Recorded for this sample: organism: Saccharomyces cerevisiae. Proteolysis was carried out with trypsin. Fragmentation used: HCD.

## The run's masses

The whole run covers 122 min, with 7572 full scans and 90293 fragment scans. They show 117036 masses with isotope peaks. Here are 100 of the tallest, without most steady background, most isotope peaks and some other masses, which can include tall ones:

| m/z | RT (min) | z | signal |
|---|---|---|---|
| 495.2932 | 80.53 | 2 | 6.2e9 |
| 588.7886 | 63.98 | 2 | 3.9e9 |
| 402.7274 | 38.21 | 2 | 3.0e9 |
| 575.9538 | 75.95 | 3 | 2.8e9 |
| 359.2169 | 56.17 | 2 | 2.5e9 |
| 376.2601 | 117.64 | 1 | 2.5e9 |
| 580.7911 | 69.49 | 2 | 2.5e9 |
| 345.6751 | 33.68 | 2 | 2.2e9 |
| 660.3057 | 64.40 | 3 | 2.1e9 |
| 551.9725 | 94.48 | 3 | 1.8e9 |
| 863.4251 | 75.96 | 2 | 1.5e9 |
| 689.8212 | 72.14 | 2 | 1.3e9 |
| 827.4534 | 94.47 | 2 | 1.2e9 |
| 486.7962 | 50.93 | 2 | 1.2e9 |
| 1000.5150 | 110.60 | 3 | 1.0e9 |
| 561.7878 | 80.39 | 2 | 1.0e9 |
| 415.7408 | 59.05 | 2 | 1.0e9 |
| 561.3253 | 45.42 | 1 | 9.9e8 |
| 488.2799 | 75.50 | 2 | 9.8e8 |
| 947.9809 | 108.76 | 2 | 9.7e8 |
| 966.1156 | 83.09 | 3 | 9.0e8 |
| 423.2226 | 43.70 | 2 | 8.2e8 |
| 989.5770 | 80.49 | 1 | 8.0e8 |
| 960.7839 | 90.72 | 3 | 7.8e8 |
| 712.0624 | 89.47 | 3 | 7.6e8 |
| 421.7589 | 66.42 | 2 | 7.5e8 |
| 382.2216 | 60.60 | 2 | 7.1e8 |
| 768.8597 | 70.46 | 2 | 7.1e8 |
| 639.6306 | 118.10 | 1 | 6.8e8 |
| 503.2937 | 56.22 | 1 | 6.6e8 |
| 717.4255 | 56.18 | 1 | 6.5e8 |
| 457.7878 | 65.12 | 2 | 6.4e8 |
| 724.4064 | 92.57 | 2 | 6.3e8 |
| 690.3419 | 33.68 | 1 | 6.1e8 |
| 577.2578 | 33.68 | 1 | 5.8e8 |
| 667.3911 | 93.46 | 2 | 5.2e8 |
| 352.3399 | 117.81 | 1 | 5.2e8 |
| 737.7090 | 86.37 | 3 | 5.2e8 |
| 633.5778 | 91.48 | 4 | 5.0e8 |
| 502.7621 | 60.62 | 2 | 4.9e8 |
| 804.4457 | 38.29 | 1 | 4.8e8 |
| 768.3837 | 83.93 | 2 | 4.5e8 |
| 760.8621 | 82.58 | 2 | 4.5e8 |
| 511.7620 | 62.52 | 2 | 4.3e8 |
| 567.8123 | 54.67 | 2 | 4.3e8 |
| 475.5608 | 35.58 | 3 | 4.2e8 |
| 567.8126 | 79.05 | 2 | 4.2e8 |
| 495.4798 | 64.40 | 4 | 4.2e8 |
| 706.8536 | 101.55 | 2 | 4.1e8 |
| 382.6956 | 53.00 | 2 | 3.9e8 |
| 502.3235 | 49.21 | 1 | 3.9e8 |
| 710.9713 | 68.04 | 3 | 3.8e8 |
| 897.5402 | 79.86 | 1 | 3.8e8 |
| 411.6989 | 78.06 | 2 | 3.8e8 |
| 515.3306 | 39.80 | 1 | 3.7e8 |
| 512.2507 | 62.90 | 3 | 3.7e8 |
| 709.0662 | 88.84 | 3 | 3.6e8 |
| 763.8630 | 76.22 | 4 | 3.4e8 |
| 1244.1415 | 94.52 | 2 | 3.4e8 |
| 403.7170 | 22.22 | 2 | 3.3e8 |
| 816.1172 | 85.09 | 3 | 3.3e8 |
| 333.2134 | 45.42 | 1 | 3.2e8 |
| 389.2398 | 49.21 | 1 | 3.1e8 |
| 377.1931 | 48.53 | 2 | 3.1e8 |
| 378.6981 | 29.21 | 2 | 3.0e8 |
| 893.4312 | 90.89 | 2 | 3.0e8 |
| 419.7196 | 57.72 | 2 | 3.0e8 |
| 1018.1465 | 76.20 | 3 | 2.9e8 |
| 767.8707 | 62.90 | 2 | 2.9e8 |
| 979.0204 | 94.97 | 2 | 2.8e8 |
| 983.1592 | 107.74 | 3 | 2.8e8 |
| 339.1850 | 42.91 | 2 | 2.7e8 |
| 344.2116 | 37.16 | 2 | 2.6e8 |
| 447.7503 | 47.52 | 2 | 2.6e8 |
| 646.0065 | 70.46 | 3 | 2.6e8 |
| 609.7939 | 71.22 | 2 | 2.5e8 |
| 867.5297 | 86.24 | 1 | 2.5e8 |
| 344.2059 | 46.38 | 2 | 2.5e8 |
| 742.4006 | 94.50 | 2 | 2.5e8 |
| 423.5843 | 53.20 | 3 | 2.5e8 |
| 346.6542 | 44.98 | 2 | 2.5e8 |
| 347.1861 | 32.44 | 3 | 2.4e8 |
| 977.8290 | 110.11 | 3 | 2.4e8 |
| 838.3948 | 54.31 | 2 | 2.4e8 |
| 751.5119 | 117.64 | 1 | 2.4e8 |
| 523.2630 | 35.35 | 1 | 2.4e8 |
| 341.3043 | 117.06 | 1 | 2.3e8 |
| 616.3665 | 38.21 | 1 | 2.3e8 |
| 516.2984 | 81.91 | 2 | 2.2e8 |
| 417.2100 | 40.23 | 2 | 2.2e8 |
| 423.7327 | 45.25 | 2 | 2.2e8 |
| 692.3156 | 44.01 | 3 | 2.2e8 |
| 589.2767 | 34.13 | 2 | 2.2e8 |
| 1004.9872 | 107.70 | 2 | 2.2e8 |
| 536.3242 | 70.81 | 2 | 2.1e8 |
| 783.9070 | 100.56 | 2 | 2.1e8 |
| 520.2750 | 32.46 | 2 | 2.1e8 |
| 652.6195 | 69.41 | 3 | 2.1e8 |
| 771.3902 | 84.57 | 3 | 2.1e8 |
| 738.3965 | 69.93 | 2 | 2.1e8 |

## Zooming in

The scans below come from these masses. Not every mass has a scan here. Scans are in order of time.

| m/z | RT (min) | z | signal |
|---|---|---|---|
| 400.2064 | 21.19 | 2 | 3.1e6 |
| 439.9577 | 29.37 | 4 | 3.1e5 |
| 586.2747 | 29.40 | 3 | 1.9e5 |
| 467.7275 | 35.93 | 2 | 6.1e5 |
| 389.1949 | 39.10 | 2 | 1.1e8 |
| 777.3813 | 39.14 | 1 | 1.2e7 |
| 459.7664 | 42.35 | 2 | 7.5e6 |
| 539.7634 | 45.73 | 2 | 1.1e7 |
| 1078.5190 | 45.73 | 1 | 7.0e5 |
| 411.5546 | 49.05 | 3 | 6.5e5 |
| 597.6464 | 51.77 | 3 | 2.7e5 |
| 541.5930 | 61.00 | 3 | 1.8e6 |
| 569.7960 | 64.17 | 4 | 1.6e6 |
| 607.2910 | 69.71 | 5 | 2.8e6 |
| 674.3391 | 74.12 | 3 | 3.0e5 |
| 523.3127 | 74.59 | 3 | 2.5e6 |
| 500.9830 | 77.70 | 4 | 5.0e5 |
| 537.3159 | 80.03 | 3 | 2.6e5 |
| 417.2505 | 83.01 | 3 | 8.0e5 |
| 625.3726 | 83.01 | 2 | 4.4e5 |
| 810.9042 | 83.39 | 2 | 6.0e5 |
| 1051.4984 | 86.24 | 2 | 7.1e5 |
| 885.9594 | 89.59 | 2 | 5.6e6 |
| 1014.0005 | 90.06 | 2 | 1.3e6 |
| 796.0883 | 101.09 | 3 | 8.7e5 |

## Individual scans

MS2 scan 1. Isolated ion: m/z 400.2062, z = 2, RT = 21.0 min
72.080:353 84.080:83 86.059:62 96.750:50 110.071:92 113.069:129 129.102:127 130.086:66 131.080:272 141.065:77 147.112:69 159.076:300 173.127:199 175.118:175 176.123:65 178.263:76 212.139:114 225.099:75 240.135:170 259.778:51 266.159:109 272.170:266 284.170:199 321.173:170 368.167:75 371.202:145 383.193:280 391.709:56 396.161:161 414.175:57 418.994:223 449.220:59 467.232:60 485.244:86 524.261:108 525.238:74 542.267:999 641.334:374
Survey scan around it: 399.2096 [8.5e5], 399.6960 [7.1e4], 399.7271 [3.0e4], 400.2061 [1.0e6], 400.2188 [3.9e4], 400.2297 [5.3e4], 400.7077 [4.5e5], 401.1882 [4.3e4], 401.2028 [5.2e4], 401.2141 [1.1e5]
Best candidate: GTVGNSHK [very high]
Ion assignments: 72.08 = V immonium, 84.08 = K-NH3 immonium, 110.07 = H immonium, 129.10 = y1-H2O, 130.09 = y1-NH3, 131.08 = a2, 141.07 = b2-H2O, 147.11 = y1, 159.08 = b2, 225.10 = int(SH), 240.14 = b3-H2O, 266.16 = y2-H2O, 284.17 = y2, 321.17 = y6++, 371.20 = y3, 396.16 = int(GNSH), 467.23 = y4-H2O, 485.24 = y4, 524.26 = y5-H2O, 525.24 = y5-NH3, 542.27 = y5, 641.33 = y6

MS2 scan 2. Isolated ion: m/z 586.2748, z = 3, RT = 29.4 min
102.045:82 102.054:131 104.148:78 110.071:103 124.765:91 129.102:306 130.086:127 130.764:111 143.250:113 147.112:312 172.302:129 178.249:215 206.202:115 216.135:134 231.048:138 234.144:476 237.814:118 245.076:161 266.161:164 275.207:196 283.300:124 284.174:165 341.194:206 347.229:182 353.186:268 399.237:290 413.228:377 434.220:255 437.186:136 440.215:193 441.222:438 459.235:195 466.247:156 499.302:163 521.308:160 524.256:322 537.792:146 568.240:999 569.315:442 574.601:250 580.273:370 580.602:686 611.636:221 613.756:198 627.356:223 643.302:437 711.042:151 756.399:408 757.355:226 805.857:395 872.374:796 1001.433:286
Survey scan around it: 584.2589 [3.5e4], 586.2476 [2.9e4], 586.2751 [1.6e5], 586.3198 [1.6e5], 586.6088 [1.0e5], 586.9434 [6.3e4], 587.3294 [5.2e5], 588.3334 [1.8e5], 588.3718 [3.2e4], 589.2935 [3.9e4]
Best candidate: RLEEDNDEEQSHKK [very high]
Ion assignments: 102.05 = E immonium, 110.07 = H immonium, 129.10 = y1-H2O, 130.09 = y1-NH3, 147.11 = y1, 245.08 = int(ED), 266.16 = int(HK), 275.21 = y2, 399.24 = b3, 434.22 = y7-H2O++, 499.30 = y4, 580.27 = precursor-H2O+++, 580.60 = precursor-NH3+++, 627.36 = y5, 643.30 = b5, 756.40 = y6, 757.36 = b6, 805.86 = b13++, 872.37 = b7, 1001.43 = b8

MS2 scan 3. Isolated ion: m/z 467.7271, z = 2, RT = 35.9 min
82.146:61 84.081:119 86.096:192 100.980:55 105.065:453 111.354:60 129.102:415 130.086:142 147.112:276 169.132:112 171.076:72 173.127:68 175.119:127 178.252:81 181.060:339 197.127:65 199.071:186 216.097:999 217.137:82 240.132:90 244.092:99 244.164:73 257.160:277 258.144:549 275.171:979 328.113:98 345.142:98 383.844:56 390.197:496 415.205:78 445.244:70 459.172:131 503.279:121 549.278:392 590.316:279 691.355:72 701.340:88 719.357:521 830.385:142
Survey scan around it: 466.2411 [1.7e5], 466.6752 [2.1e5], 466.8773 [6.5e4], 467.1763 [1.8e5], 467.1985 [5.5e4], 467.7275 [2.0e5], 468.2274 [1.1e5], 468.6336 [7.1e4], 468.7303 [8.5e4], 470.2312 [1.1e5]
Best candidate: SQESIN[+0.9840]QK [very high]
Ion assignments: 84.08 = K-NH3 immonium, 86.10 = L/I immonium, 129.10 = y1-H2O, 130.09 = y1-NH3, 147.11 = y1, 199.07 = b2-NH3, 216.10 = b2, 244.09 = int(N[+0.9840]Q), 257.16 = y2-H2O, 258.14 = y2-NH3, 275.17 = y2, 328.11 = b3-NH3, 345.14 = b3, 390.20 = y3, 415.21 = y7-H2O++, 503.28 = y4, 590.32 = y5, 701.34 = y6-H2O, 719.36 = y6, 830.39 = y7-NH3

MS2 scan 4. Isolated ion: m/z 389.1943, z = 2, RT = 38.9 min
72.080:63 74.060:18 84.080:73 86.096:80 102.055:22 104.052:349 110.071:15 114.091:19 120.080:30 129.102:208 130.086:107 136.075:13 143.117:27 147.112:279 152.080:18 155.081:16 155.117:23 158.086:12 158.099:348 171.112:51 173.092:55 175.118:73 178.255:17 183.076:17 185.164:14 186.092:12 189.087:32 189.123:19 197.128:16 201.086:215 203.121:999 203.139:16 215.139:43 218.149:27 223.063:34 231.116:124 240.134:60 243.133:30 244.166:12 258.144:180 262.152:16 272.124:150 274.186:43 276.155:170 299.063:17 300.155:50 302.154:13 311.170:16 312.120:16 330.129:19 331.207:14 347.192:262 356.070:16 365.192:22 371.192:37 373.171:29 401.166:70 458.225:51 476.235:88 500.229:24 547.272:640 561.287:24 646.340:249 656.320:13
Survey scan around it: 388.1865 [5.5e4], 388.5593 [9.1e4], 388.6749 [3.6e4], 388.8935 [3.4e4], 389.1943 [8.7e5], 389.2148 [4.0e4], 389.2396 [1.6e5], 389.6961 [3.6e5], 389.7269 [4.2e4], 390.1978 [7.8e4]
Best candidate: MVAEAEK [very high]
Ion assignments: 72.08 = V immonium, 84.08 = K-NH3 immonium, 102.06 = E immonium, 104.05 = M immonium, 129.10 = y1-H2O, 130.09 = y1-NH3, 143.12 = int(VA-CO), 147.11 = y1, 171.11 = int(VA), 173.09 = int(AE-CO), 183.08 = int(AE-H2O), 201.09 = int(AE), 203.12 = a2, 231.12 = b2, 258.14 = y2-H2O, 272.12 = int(AEA), 276.16 = y2, 300.16 = int(VAE), 302.15 = b3, 312.12 = int(EAE-H2O), 330.13 = int(EAE), 347.19 = y3, 371.19 = int(VAEA), 401.17 = int(AEAE), 458.23 = y4-H2O, 476.24 = y4, 547.27 = y5, 646.34 = y6

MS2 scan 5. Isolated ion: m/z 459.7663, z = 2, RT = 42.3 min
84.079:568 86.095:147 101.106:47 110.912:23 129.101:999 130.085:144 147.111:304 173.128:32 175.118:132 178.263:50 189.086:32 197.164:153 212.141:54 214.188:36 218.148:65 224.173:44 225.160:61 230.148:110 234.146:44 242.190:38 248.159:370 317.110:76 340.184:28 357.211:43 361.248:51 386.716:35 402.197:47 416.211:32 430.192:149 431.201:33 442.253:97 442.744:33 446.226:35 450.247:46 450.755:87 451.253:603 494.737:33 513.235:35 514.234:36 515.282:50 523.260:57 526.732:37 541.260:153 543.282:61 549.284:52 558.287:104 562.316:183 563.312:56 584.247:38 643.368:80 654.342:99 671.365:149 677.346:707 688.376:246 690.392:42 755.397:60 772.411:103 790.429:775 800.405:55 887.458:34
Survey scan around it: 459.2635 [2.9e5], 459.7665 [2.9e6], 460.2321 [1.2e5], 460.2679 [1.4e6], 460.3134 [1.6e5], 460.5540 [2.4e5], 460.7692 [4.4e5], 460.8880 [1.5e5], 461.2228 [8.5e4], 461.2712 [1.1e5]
Best candidate: KLDSNITK [very high]
Ion assignments: 84.08 = K-NH3 immonium, 86.10 = L/I immonium, 101.11 = a1, 129.10 = y1-H2O, 130.09 = y1-NH3, 147.11 = y1, 214.19 = a2, 224.17 = b2-H2O, 225.16 = b2-NH3, 230.15 = y2-H2O, 242.19 = b2, 248.16 = y2, 317.11 = int(DSN), 340.18 = b3-NH3, 357.21 = b3, 361.25 = y3, 386.72 = b7++, 416.21 = int(SNIT), 430.19 = int(LDSN), 450.76 = precursor-H2O++, 451.25 = precursor-NH3++, 541.26 = b5-NH3, 558.29 = b5, 562.32 = y5, 654.34 = b6-NH3, 671.37 = b6, 677.35 = y6, 755.40 = b7-NH3, 772.41 = b7, 790.43 = y7

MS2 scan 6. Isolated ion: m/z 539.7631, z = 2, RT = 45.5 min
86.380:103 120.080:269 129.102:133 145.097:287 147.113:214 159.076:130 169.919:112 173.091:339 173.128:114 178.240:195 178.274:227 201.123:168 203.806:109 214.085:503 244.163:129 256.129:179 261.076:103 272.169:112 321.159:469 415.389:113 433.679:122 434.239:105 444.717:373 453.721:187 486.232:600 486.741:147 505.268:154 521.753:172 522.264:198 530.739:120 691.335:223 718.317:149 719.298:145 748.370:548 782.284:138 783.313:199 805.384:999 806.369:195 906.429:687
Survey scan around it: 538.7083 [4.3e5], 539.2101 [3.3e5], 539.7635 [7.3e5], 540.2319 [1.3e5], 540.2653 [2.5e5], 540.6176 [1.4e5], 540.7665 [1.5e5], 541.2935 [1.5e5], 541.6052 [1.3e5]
Best candidate: ATTGGGEALC[+71.0371]K [high]
Ion assignments: 129.10 = y1-H2O, 145.10 = a2, 147.11 = y1, 159.08 = int(TG), 173.09 = b2, 256.13 = b3-H2O, 321.16 = y2, 434.24 = y3, 444.72 = y9-H2O++, 453.72 = y9++, 691.34 = y6, 748.37 = y7, 805.38 = y8, 906.43 = y9

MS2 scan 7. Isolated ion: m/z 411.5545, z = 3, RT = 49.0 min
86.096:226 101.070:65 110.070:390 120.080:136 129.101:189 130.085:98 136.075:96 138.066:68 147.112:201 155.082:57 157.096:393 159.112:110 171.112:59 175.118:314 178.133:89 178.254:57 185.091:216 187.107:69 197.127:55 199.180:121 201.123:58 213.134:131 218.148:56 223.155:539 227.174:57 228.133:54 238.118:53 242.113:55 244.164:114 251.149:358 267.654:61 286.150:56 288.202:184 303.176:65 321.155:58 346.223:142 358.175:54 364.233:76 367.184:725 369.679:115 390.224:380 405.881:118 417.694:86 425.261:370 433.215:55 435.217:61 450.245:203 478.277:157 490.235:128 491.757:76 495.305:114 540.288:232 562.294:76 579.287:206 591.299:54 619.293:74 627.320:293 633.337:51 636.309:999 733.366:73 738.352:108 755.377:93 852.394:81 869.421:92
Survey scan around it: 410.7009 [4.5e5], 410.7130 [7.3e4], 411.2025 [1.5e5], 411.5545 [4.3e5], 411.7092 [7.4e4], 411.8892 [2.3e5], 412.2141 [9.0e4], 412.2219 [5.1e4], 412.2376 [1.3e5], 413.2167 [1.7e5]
Best candidate: HILNQSDHLR [very high]
Ion assignments: 86.10 = L/I immonium, 101.07 = Q immonium, 110.07 = H immonium, 175.12 = y1, 199.18 = int(IL-CO), 213.13 = y3++, 223.16 = a2, 227.17 = int(IL), 228.13 = int(LN), 251.15 = b2, 288.20 = y2, 346.22 = b3-H2O, 364.23 = b3, 369.68 = y6-NH3++, 405.88 = precursor-NH3+++, 425.26 = y3, 435.22 = y7++, 478.28 = b4, 491.76 = y8++, 540.29 = y4, 627.32 = y5, 738.35 = y6-NH3, 755.38 = y6, 852.39 = y7-NH3, 869.42 = y7
Looks chimeric with: SPGEFQR, charge 2, m/z 410.70; its peaks: 185.09 = b2, 242.11 = b3, 303.18 = y2, 450.25 = y3, 579.29 = y4, 636.31 = y5, 733.37 = y6

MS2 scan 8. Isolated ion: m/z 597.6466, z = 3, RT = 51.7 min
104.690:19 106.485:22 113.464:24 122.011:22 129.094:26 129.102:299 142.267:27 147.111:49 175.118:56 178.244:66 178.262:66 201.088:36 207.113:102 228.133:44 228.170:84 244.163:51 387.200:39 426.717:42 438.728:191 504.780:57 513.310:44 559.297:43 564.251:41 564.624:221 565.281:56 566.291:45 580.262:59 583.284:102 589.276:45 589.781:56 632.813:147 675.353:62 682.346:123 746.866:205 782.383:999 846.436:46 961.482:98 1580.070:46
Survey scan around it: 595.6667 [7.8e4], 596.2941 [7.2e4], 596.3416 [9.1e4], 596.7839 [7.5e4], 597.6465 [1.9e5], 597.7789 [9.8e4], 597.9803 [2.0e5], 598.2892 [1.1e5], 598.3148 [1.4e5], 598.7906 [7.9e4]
Best candidate: VKAEVVSSDERESSLR [very high]
Ion assignments: 175.12 = y1, 201.09 = int(AE), 228.17 = b2, 438.73 = y7++, 564.62 = y15+++, 583.28 = y10++, 632.81 = y11++, 682.35 = y12++, 746.87 = y13++, 782.38 = y14++, 846.44 = y15++

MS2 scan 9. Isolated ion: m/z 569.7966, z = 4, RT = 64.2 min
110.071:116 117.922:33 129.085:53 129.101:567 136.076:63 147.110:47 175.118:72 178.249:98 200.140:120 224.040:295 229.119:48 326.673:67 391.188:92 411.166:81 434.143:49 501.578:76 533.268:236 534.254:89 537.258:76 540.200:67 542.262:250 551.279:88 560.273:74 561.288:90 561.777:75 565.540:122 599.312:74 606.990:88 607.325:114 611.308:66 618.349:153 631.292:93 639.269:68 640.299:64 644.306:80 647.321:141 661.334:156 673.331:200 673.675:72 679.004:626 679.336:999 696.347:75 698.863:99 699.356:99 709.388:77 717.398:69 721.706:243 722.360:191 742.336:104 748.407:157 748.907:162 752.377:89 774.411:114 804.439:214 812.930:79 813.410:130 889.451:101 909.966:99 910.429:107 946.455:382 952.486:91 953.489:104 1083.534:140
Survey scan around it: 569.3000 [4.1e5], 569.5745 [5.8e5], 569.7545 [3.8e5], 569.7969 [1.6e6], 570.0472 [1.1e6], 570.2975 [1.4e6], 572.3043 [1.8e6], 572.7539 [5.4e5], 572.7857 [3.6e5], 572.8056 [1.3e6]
Best candidate: LKSEGHEVSILHGDLQTQER [very high]
Ion assignments: 110.07 = H immonium, 175.12 = y1, 326.67 = b6++, 411.17 = int(SEGH), 533.27 = y4, 542.26 = y9++, 565.54 = precursor-NH3++++, 606.99 = y16+++, 607.33 = y16+++ 13C, 644.31 = y5-NH3, 661.33 = y5, 679.00 = y18+++, 679.34 = y18+++ 13C, 698.86 = y12++, 721.71 = y19+++, 748.41 = y13++, 748.91 = y13++ 13C, 774.41 = y6, 812.93 = y14++, 889.45 = y7, 909.97 = y16++, 946.46 = y8, 1083.53 = y9

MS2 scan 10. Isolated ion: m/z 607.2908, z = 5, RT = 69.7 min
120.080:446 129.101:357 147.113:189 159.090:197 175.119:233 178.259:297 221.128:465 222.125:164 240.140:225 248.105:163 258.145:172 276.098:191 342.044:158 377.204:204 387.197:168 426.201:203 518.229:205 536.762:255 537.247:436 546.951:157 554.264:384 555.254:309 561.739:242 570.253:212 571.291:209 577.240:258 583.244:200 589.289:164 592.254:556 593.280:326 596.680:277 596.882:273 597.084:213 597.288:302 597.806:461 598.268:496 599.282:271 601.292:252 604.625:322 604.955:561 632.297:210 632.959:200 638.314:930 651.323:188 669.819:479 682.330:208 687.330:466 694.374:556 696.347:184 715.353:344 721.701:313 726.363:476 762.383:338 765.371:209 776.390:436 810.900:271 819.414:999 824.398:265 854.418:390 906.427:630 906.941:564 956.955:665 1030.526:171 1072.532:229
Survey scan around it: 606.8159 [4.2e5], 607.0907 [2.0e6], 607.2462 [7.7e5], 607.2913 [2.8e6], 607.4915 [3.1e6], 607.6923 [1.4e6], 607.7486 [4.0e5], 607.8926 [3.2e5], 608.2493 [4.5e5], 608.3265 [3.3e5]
Best candidate: EKWQQGNTFTC[+71.0371]SVLHEGLHNHHTEK isolated at M+1 [high]
Ion assignments: 120.08 = F immonium, 129.10 = y1-H2O, 147.11 = y1, 159.09 = W immonium, 258.15 = b2, 377.20 = y3, 536.76 = y9++, 554.26 = b4-H2O, 555.25 = b4-NH3, 601.29 = y10++, 604.63 = y15+++, 604.96 = y15+++ 13C, 638.31 = y16+++, 651.32 = y5, 669.82 = y11++, 682.33 = b5-H2O, 687.33 = y17+++, 726.36 = y12++, 765.37 = y6, 810.90 = y14-NH3++, 819.41 = y14++, 906.43 = y15++, 906.94 = b15-H2O++, 956.96 = y16++, 1072.53 = y9

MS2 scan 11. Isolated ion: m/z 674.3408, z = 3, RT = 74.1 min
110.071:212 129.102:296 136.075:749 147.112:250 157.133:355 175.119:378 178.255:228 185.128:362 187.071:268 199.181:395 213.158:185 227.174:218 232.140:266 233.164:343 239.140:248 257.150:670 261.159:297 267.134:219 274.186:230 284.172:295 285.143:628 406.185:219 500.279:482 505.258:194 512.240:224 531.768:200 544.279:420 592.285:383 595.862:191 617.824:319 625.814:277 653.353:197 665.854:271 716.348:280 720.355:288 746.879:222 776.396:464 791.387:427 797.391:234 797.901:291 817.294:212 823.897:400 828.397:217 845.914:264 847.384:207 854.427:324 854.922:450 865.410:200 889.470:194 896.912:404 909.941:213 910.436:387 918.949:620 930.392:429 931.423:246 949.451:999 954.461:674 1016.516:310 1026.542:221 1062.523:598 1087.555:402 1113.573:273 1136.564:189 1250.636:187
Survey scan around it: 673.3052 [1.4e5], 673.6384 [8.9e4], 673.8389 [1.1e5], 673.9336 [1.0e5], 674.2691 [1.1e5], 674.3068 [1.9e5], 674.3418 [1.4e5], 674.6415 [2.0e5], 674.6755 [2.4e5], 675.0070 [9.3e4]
Best candidate: IAENTELHSHIFEPEVR [very high]
Ion assignments: 110.07 = H immonium, 157.13 = a2, 175.12 = y1, 185.13 = b2, 274.19 = y2, 500.28 = y4, 505.26 = y8-NH3++, 512.24 = b5-NH3, 625.81 = y10++, 746.88 = y12++, 776.40 = y6, 797.39 = y13++, 845.91 = y14-NH3++, 854.43 = y14++, 854.92 = y14++ 13C, 865.41 = b15-H2O++, 889.47 = y7, 909.94 = y15-H2O++, 910.44 = y15-NH3++, 918.95 = y15++, 954.46 = y16++, 1026.54 = y8, 1113.57 = y9, 1250.64 = y10

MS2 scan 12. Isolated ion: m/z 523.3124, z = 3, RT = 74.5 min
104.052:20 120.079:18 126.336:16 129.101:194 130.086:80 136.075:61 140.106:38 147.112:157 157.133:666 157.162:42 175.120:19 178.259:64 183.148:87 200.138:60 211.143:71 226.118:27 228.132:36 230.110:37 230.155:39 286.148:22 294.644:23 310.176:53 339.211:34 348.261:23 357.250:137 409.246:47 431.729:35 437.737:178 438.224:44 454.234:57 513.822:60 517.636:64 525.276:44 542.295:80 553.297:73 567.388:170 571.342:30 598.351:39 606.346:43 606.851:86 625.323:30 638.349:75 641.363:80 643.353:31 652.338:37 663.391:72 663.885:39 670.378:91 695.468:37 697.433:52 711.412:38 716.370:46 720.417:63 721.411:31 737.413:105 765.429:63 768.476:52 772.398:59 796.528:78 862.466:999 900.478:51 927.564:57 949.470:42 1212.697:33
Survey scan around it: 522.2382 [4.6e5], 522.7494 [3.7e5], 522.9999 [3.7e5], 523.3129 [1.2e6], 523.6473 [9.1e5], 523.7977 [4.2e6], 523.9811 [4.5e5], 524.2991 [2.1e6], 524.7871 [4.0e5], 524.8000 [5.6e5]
Best candidate: KNIADVMTKPLPIK [very high]
Ion assignments: 104.05 = M immonium, 129.10 = y1-H2O, 130.09 = y1-NH3, 147.11 = y1, 226.12 = b2-NH3, 357.25 = y3, 513.82 = y9++, 517.64 = precursor-NH3+++, 525.28 = b5-NH3, 542.30 = b5, 567.39 = y5, 571.34 = y10++, 598.35 = y11-NH3++, 606.35 = b11++, 606.85 = y11++, 641.36 = b6, 663.39 = y12++, 695.47 = y6, 711.41 = b13++, 720.42 = y13++, 772.40 = b7, 796.53 = y7, 927.56 = y8, 1212.70 = y11

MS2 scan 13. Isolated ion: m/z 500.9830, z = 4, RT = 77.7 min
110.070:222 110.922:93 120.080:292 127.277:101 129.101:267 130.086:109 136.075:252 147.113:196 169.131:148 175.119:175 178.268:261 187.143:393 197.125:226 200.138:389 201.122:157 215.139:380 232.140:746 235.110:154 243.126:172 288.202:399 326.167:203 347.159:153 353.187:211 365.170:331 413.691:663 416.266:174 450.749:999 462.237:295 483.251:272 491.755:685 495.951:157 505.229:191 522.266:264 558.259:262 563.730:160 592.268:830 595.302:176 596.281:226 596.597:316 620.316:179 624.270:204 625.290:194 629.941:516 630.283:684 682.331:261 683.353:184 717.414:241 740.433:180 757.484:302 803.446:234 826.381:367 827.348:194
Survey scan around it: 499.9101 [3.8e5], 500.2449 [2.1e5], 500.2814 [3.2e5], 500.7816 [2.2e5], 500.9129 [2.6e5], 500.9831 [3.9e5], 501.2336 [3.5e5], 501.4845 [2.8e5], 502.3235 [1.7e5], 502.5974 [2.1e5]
Best candidate: LTDDGHLEFFPHSSAN[+0.9840]GR [very high]
Ion assignments: 110.07 = H immonium, 120.08 = F immonium, 175.12 = y1, 187.14 = a2, 197.13 = b2-H2O, 215.14 = b2, 232.14 = y2, 365.17 = y7++, 413.69 = y8++, 505.23 = y5, 592.27 = y6, 625.29 = y11++, 629.94 = y17+++, 826.38 = y8

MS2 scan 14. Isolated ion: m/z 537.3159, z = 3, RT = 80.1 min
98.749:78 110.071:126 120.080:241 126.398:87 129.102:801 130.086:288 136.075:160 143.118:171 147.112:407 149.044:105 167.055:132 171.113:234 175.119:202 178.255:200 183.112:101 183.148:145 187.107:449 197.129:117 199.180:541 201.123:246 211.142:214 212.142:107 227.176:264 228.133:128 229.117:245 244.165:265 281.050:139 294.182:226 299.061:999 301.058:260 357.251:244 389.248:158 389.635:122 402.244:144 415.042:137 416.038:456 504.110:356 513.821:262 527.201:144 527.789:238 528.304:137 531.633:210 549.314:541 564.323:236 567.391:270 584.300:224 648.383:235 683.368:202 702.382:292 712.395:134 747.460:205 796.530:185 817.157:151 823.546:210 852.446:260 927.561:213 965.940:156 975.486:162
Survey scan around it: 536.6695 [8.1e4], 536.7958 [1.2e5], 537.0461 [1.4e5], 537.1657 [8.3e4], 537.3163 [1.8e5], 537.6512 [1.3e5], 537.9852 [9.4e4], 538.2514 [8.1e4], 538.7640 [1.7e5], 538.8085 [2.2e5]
Against scan 12, this peptide measures about 42.01 Da heavier. The peaks in common include scan 12's y1, y3, y5, y7, y8 and y9++. Moved by the same mass: scan 12's b5 to 584.30, b6 to 683.37.
Best candidate: [+42.0106]-KNIADVMTKPLPIK [moderate]; alternatively K[+42.0106]NIADVMTKPLPIK [very low]
Ion assignments for the first candidate: 129.10 = y1-H2O, 130.09 = y1-NH3, 143.12 = a1, 147.11 = y1, 171.11 = b1, 357.25 = y3, 513.82 = y9++, 531.63 = precursor-NH3+++, 567.39 = y5, 584.30 = b5, 683.37 = b6, 796.53 = y7, 927.56 = y8

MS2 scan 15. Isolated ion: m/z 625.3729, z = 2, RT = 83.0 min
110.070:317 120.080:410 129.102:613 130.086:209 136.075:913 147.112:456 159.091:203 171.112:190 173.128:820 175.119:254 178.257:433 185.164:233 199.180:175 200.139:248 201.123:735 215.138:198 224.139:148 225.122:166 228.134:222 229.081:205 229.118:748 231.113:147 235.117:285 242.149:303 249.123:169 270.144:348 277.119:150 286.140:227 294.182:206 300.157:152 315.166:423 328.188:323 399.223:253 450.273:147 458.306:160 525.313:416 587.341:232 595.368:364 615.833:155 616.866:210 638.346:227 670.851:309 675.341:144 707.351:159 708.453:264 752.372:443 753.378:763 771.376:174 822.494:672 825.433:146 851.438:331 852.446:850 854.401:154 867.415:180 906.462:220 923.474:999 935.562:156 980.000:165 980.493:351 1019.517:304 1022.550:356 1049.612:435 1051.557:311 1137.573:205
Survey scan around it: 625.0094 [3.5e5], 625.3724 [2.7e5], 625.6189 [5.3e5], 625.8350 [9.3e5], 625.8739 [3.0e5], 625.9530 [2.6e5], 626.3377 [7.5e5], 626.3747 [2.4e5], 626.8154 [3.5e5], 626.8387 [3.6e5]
Best candidate: SINLNLHLVAR [very high]
Ion assignments: 110.07 = H immonium, 173.13 = a2, 175.12 = y1, 201.12 = b2, 315.17 = b3, 458.31 = y4, 525.31 = y9++, 595.37 = y5, 616.87 = precursor-NH3++, 638.35 = b6-NH3, 708.45 = y6, 822.49 = y7, 935.56 = y8, 1049.61 = y9

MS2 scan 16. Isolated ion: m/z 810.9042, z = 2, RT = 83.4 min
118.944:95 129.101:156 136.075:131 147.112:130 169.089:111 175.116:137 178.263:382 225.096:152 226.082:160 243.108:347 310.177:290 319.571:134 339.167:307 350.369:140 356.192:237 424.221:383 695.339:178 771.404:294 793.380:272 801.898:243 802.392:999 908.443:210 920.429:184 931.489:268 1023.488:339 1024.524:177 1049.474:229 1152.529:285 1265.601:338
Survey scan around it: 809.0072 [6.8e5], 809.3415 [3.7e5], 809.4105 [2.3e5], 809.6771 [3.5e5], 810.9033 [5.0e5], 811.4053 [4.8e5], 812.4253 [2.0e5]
Best candidate: QNLLEDHSFINYK [very high]
Ion assignments: 129.10 = y1-H2O, 136.08 = Y immonium, 147.11 = y1, 225.10 = b2-H2O, 226.08 = b2-NH3, 243.11 = b2, 310.18 = y2, 339.17 = b3-NH3, 356.19 = b3, 424.22 = y3, 695.34 = b6-H2O, 771.40 = y6, 801.90 = precursor-H2O++, 802.39 = precursor-NH3++, 1023.49 = y8, 1152.53 = y9, 1265.60 = y10

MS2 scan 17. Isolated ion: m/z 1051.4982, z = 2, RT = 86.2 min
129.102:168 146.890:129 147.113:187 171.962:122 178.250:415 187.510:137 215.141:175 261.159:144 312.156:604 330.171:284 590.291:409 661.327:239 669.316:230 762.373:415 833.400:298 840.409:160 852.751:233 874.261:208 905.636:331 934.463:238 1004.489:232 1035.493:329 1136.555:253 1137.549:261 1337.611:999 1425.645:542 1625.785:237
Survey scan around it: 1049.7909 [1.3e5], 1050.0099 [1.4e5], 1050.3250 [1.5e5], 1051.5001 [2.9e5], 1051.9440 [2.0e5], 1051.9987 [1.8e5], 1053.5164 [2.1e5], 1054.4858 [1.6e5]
Best candidate: DTLFSLSSDTTTATATNNNK [very high]
Ion assignments: 129.10 = y1-H2O, 147.11 = y1, 215.14 = int(TL), 261.16 = y2, 312.16 = b3-H2O, 330.17 = b3, 590.29 = y5, 661.33 = y6, 762.37 = y7, 833.40 = y8, 934.46 = y9, 1035.49 = y10, 1136.56 = y11, 1137.55 = y11 13C, 1425.65 = y14, 1625.79 = y16

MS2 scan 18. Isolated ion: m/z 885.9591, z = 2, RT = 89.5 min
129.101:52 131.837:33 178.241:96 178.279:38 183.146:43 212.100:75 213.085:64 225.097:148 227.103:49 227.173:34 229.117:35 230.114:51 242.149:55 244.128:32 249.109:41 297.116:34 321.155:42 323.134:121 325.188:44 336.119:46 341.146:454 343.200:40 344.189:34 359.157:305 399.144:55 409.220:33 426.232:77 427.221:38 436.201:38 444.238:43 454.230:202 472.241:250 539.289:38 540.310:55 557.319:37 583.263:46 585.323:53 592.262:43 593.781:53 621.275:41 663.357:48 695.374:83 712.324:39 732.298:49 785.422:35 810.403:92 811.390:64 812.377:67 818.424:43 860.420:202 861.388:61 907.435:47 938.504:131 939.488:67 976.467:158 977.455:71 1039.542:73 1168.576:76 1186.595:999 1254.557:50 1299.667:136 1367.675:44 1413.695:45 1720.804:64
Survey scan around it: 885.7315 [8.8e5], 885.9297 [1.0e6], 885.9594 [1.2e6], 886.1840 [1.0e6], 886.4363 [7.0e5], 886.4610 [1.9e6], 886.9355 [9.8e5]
Best candidate: ETQLLPIGGLQEDKTE [high]
Ion assignments: 213.09 = b2-H2O, 230.11 = int(TQ), 242.15 = int(QL), 244.13 = int(DK), 249.11 = y2, 325.19 = int(PIGG), 341.15 = b3-H2O, 343.20 = int(TQL), 359.16 = b3, 454.23 = b4-H2O, 472.24 = b4, 585.32 = b5, 621.28 = y5, 732.30 = y6-NH3, 976.47 = y9, 1168.58 = y11-H2O, 1186.60 = y11, 1299.67 = y12

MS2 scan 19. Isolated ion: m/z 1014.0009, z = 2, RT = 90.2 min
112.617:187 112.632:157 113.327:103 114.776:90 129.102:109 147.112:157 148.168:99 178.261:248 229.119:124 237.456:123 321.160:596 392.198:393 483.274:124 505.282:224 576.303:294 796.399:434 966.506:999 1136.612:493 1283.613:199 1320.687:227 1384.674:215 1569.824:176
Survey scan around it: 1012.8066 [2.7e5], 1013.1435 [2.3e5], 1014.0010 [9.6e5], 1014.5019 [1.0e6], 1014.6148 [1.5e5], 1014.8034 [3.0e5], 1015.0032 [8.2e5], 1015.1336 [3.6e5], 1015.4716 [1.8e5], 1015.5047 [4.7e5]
Best candidate: LDAGTNATM[+15.9949]GIGLGYALAC[+71.0371]K [high]
Ion assignments: 129.10 = y1-H2O, 147.11 = y1, 229.12 = b2, 321.16 = y2, 392.20 = y3, 505.28 = y4, 796.40 = y7, 966.51 = y9, 1136.61 = y11, 1384.67 = y13

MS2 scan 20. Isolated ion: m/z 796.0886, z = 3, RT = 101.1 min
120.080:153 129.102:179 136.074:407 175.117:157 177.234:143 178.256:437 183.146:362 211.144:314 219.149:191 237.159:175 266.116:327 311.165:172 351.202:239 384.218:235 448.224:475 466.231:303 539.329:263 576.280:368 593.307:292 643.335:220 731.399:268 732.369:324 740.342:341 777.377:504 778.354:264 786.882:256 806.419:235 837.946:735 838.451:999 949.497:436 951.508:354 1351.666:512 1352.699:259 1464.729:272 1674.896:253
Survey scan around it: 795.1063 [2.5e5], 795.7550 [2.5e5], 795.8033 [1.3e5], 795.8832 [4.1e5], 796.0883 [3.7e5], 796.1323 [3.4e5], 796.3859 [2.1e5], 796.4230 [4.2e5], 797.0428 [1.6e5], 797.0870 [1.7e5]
Best candidate: EGPLSQVPILSSEVYM[+15.9949]THIIR isolated at M+1 [high]
Ion assignments: 136.07 = Y immonium, 175.12 = y1, 266.12 = b3-H2O, 466.23 = b5-H2O, 837.95 = y14++, 838.45 = y14++ 13C, 949.50 = y7, 951.51 = y16++, 1351.67 = y11, 1464.73 = y12, 1674.90 = y14

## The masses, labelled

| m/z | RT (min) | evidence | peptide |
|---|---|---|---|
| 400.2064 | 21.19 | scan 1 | GTVGNSHK |
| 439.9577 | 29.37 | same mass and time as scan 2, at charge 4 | RLEEDNDEEQSHKK |
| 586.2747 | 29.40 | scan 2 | RLEEDNDEEQSHKK |
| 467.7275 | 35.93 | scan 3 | SQESIN[+0.9840]QK |
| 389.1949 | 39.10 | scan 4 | MVAEAEK |
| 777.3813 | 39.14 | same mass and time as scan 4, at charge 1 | MVAEAEK |
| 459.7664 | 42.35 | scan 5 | KLDSNITK |
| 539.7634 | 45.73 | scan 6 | ATTGGGEALC[+71.0371]K |
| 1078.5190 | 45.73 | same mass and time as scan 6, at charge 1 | ATTGGGEALC[+71.0371]K |
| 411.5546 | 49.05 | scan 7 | HILNQSDHLR |
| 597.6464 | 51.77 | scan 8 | VKAEVVSSDERESSLR |
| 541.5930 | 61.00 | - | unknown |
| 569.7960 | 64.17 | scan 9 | LKSEGHEVSILHGDLQTQER |
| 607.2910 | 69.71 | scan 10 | EKWQQGNTFTC[+71.0371]SVLHEGLHNHHTEK isolated at M+1 |
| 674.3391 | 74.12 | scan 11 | IAENTELHSHIFEPEVR |
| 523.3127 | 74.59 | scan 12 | KNIADVMTKPLPIK |
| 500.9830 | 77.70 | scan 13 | LTDDGHLEFFPHSSAN[+0.9840]GR |
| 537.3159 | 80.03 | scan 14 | [+42.0106]-KNIADVMTKPLPIK (uncertain) |
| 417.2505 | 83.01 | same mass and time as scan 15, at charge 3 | SINLNLHLVAR |
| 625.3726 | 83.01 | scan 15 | SINLNLHLVAR |
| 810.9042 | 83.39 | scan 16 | QNLLEDHSFINYK |
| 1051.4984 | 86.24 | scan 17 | DTLFSLSSDTTTATATNNNK |
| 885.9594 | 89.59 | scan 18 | ETQLLPIGGLQEDKTE |
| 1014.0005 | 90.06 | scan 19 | LDAGTNATM[+15.9949]GIGLGYALAC[+71.0371]K |
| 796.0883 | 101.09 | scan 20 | EGPLSQVPILSSEVYM[+15.9949]THIIR isolated at M+1 |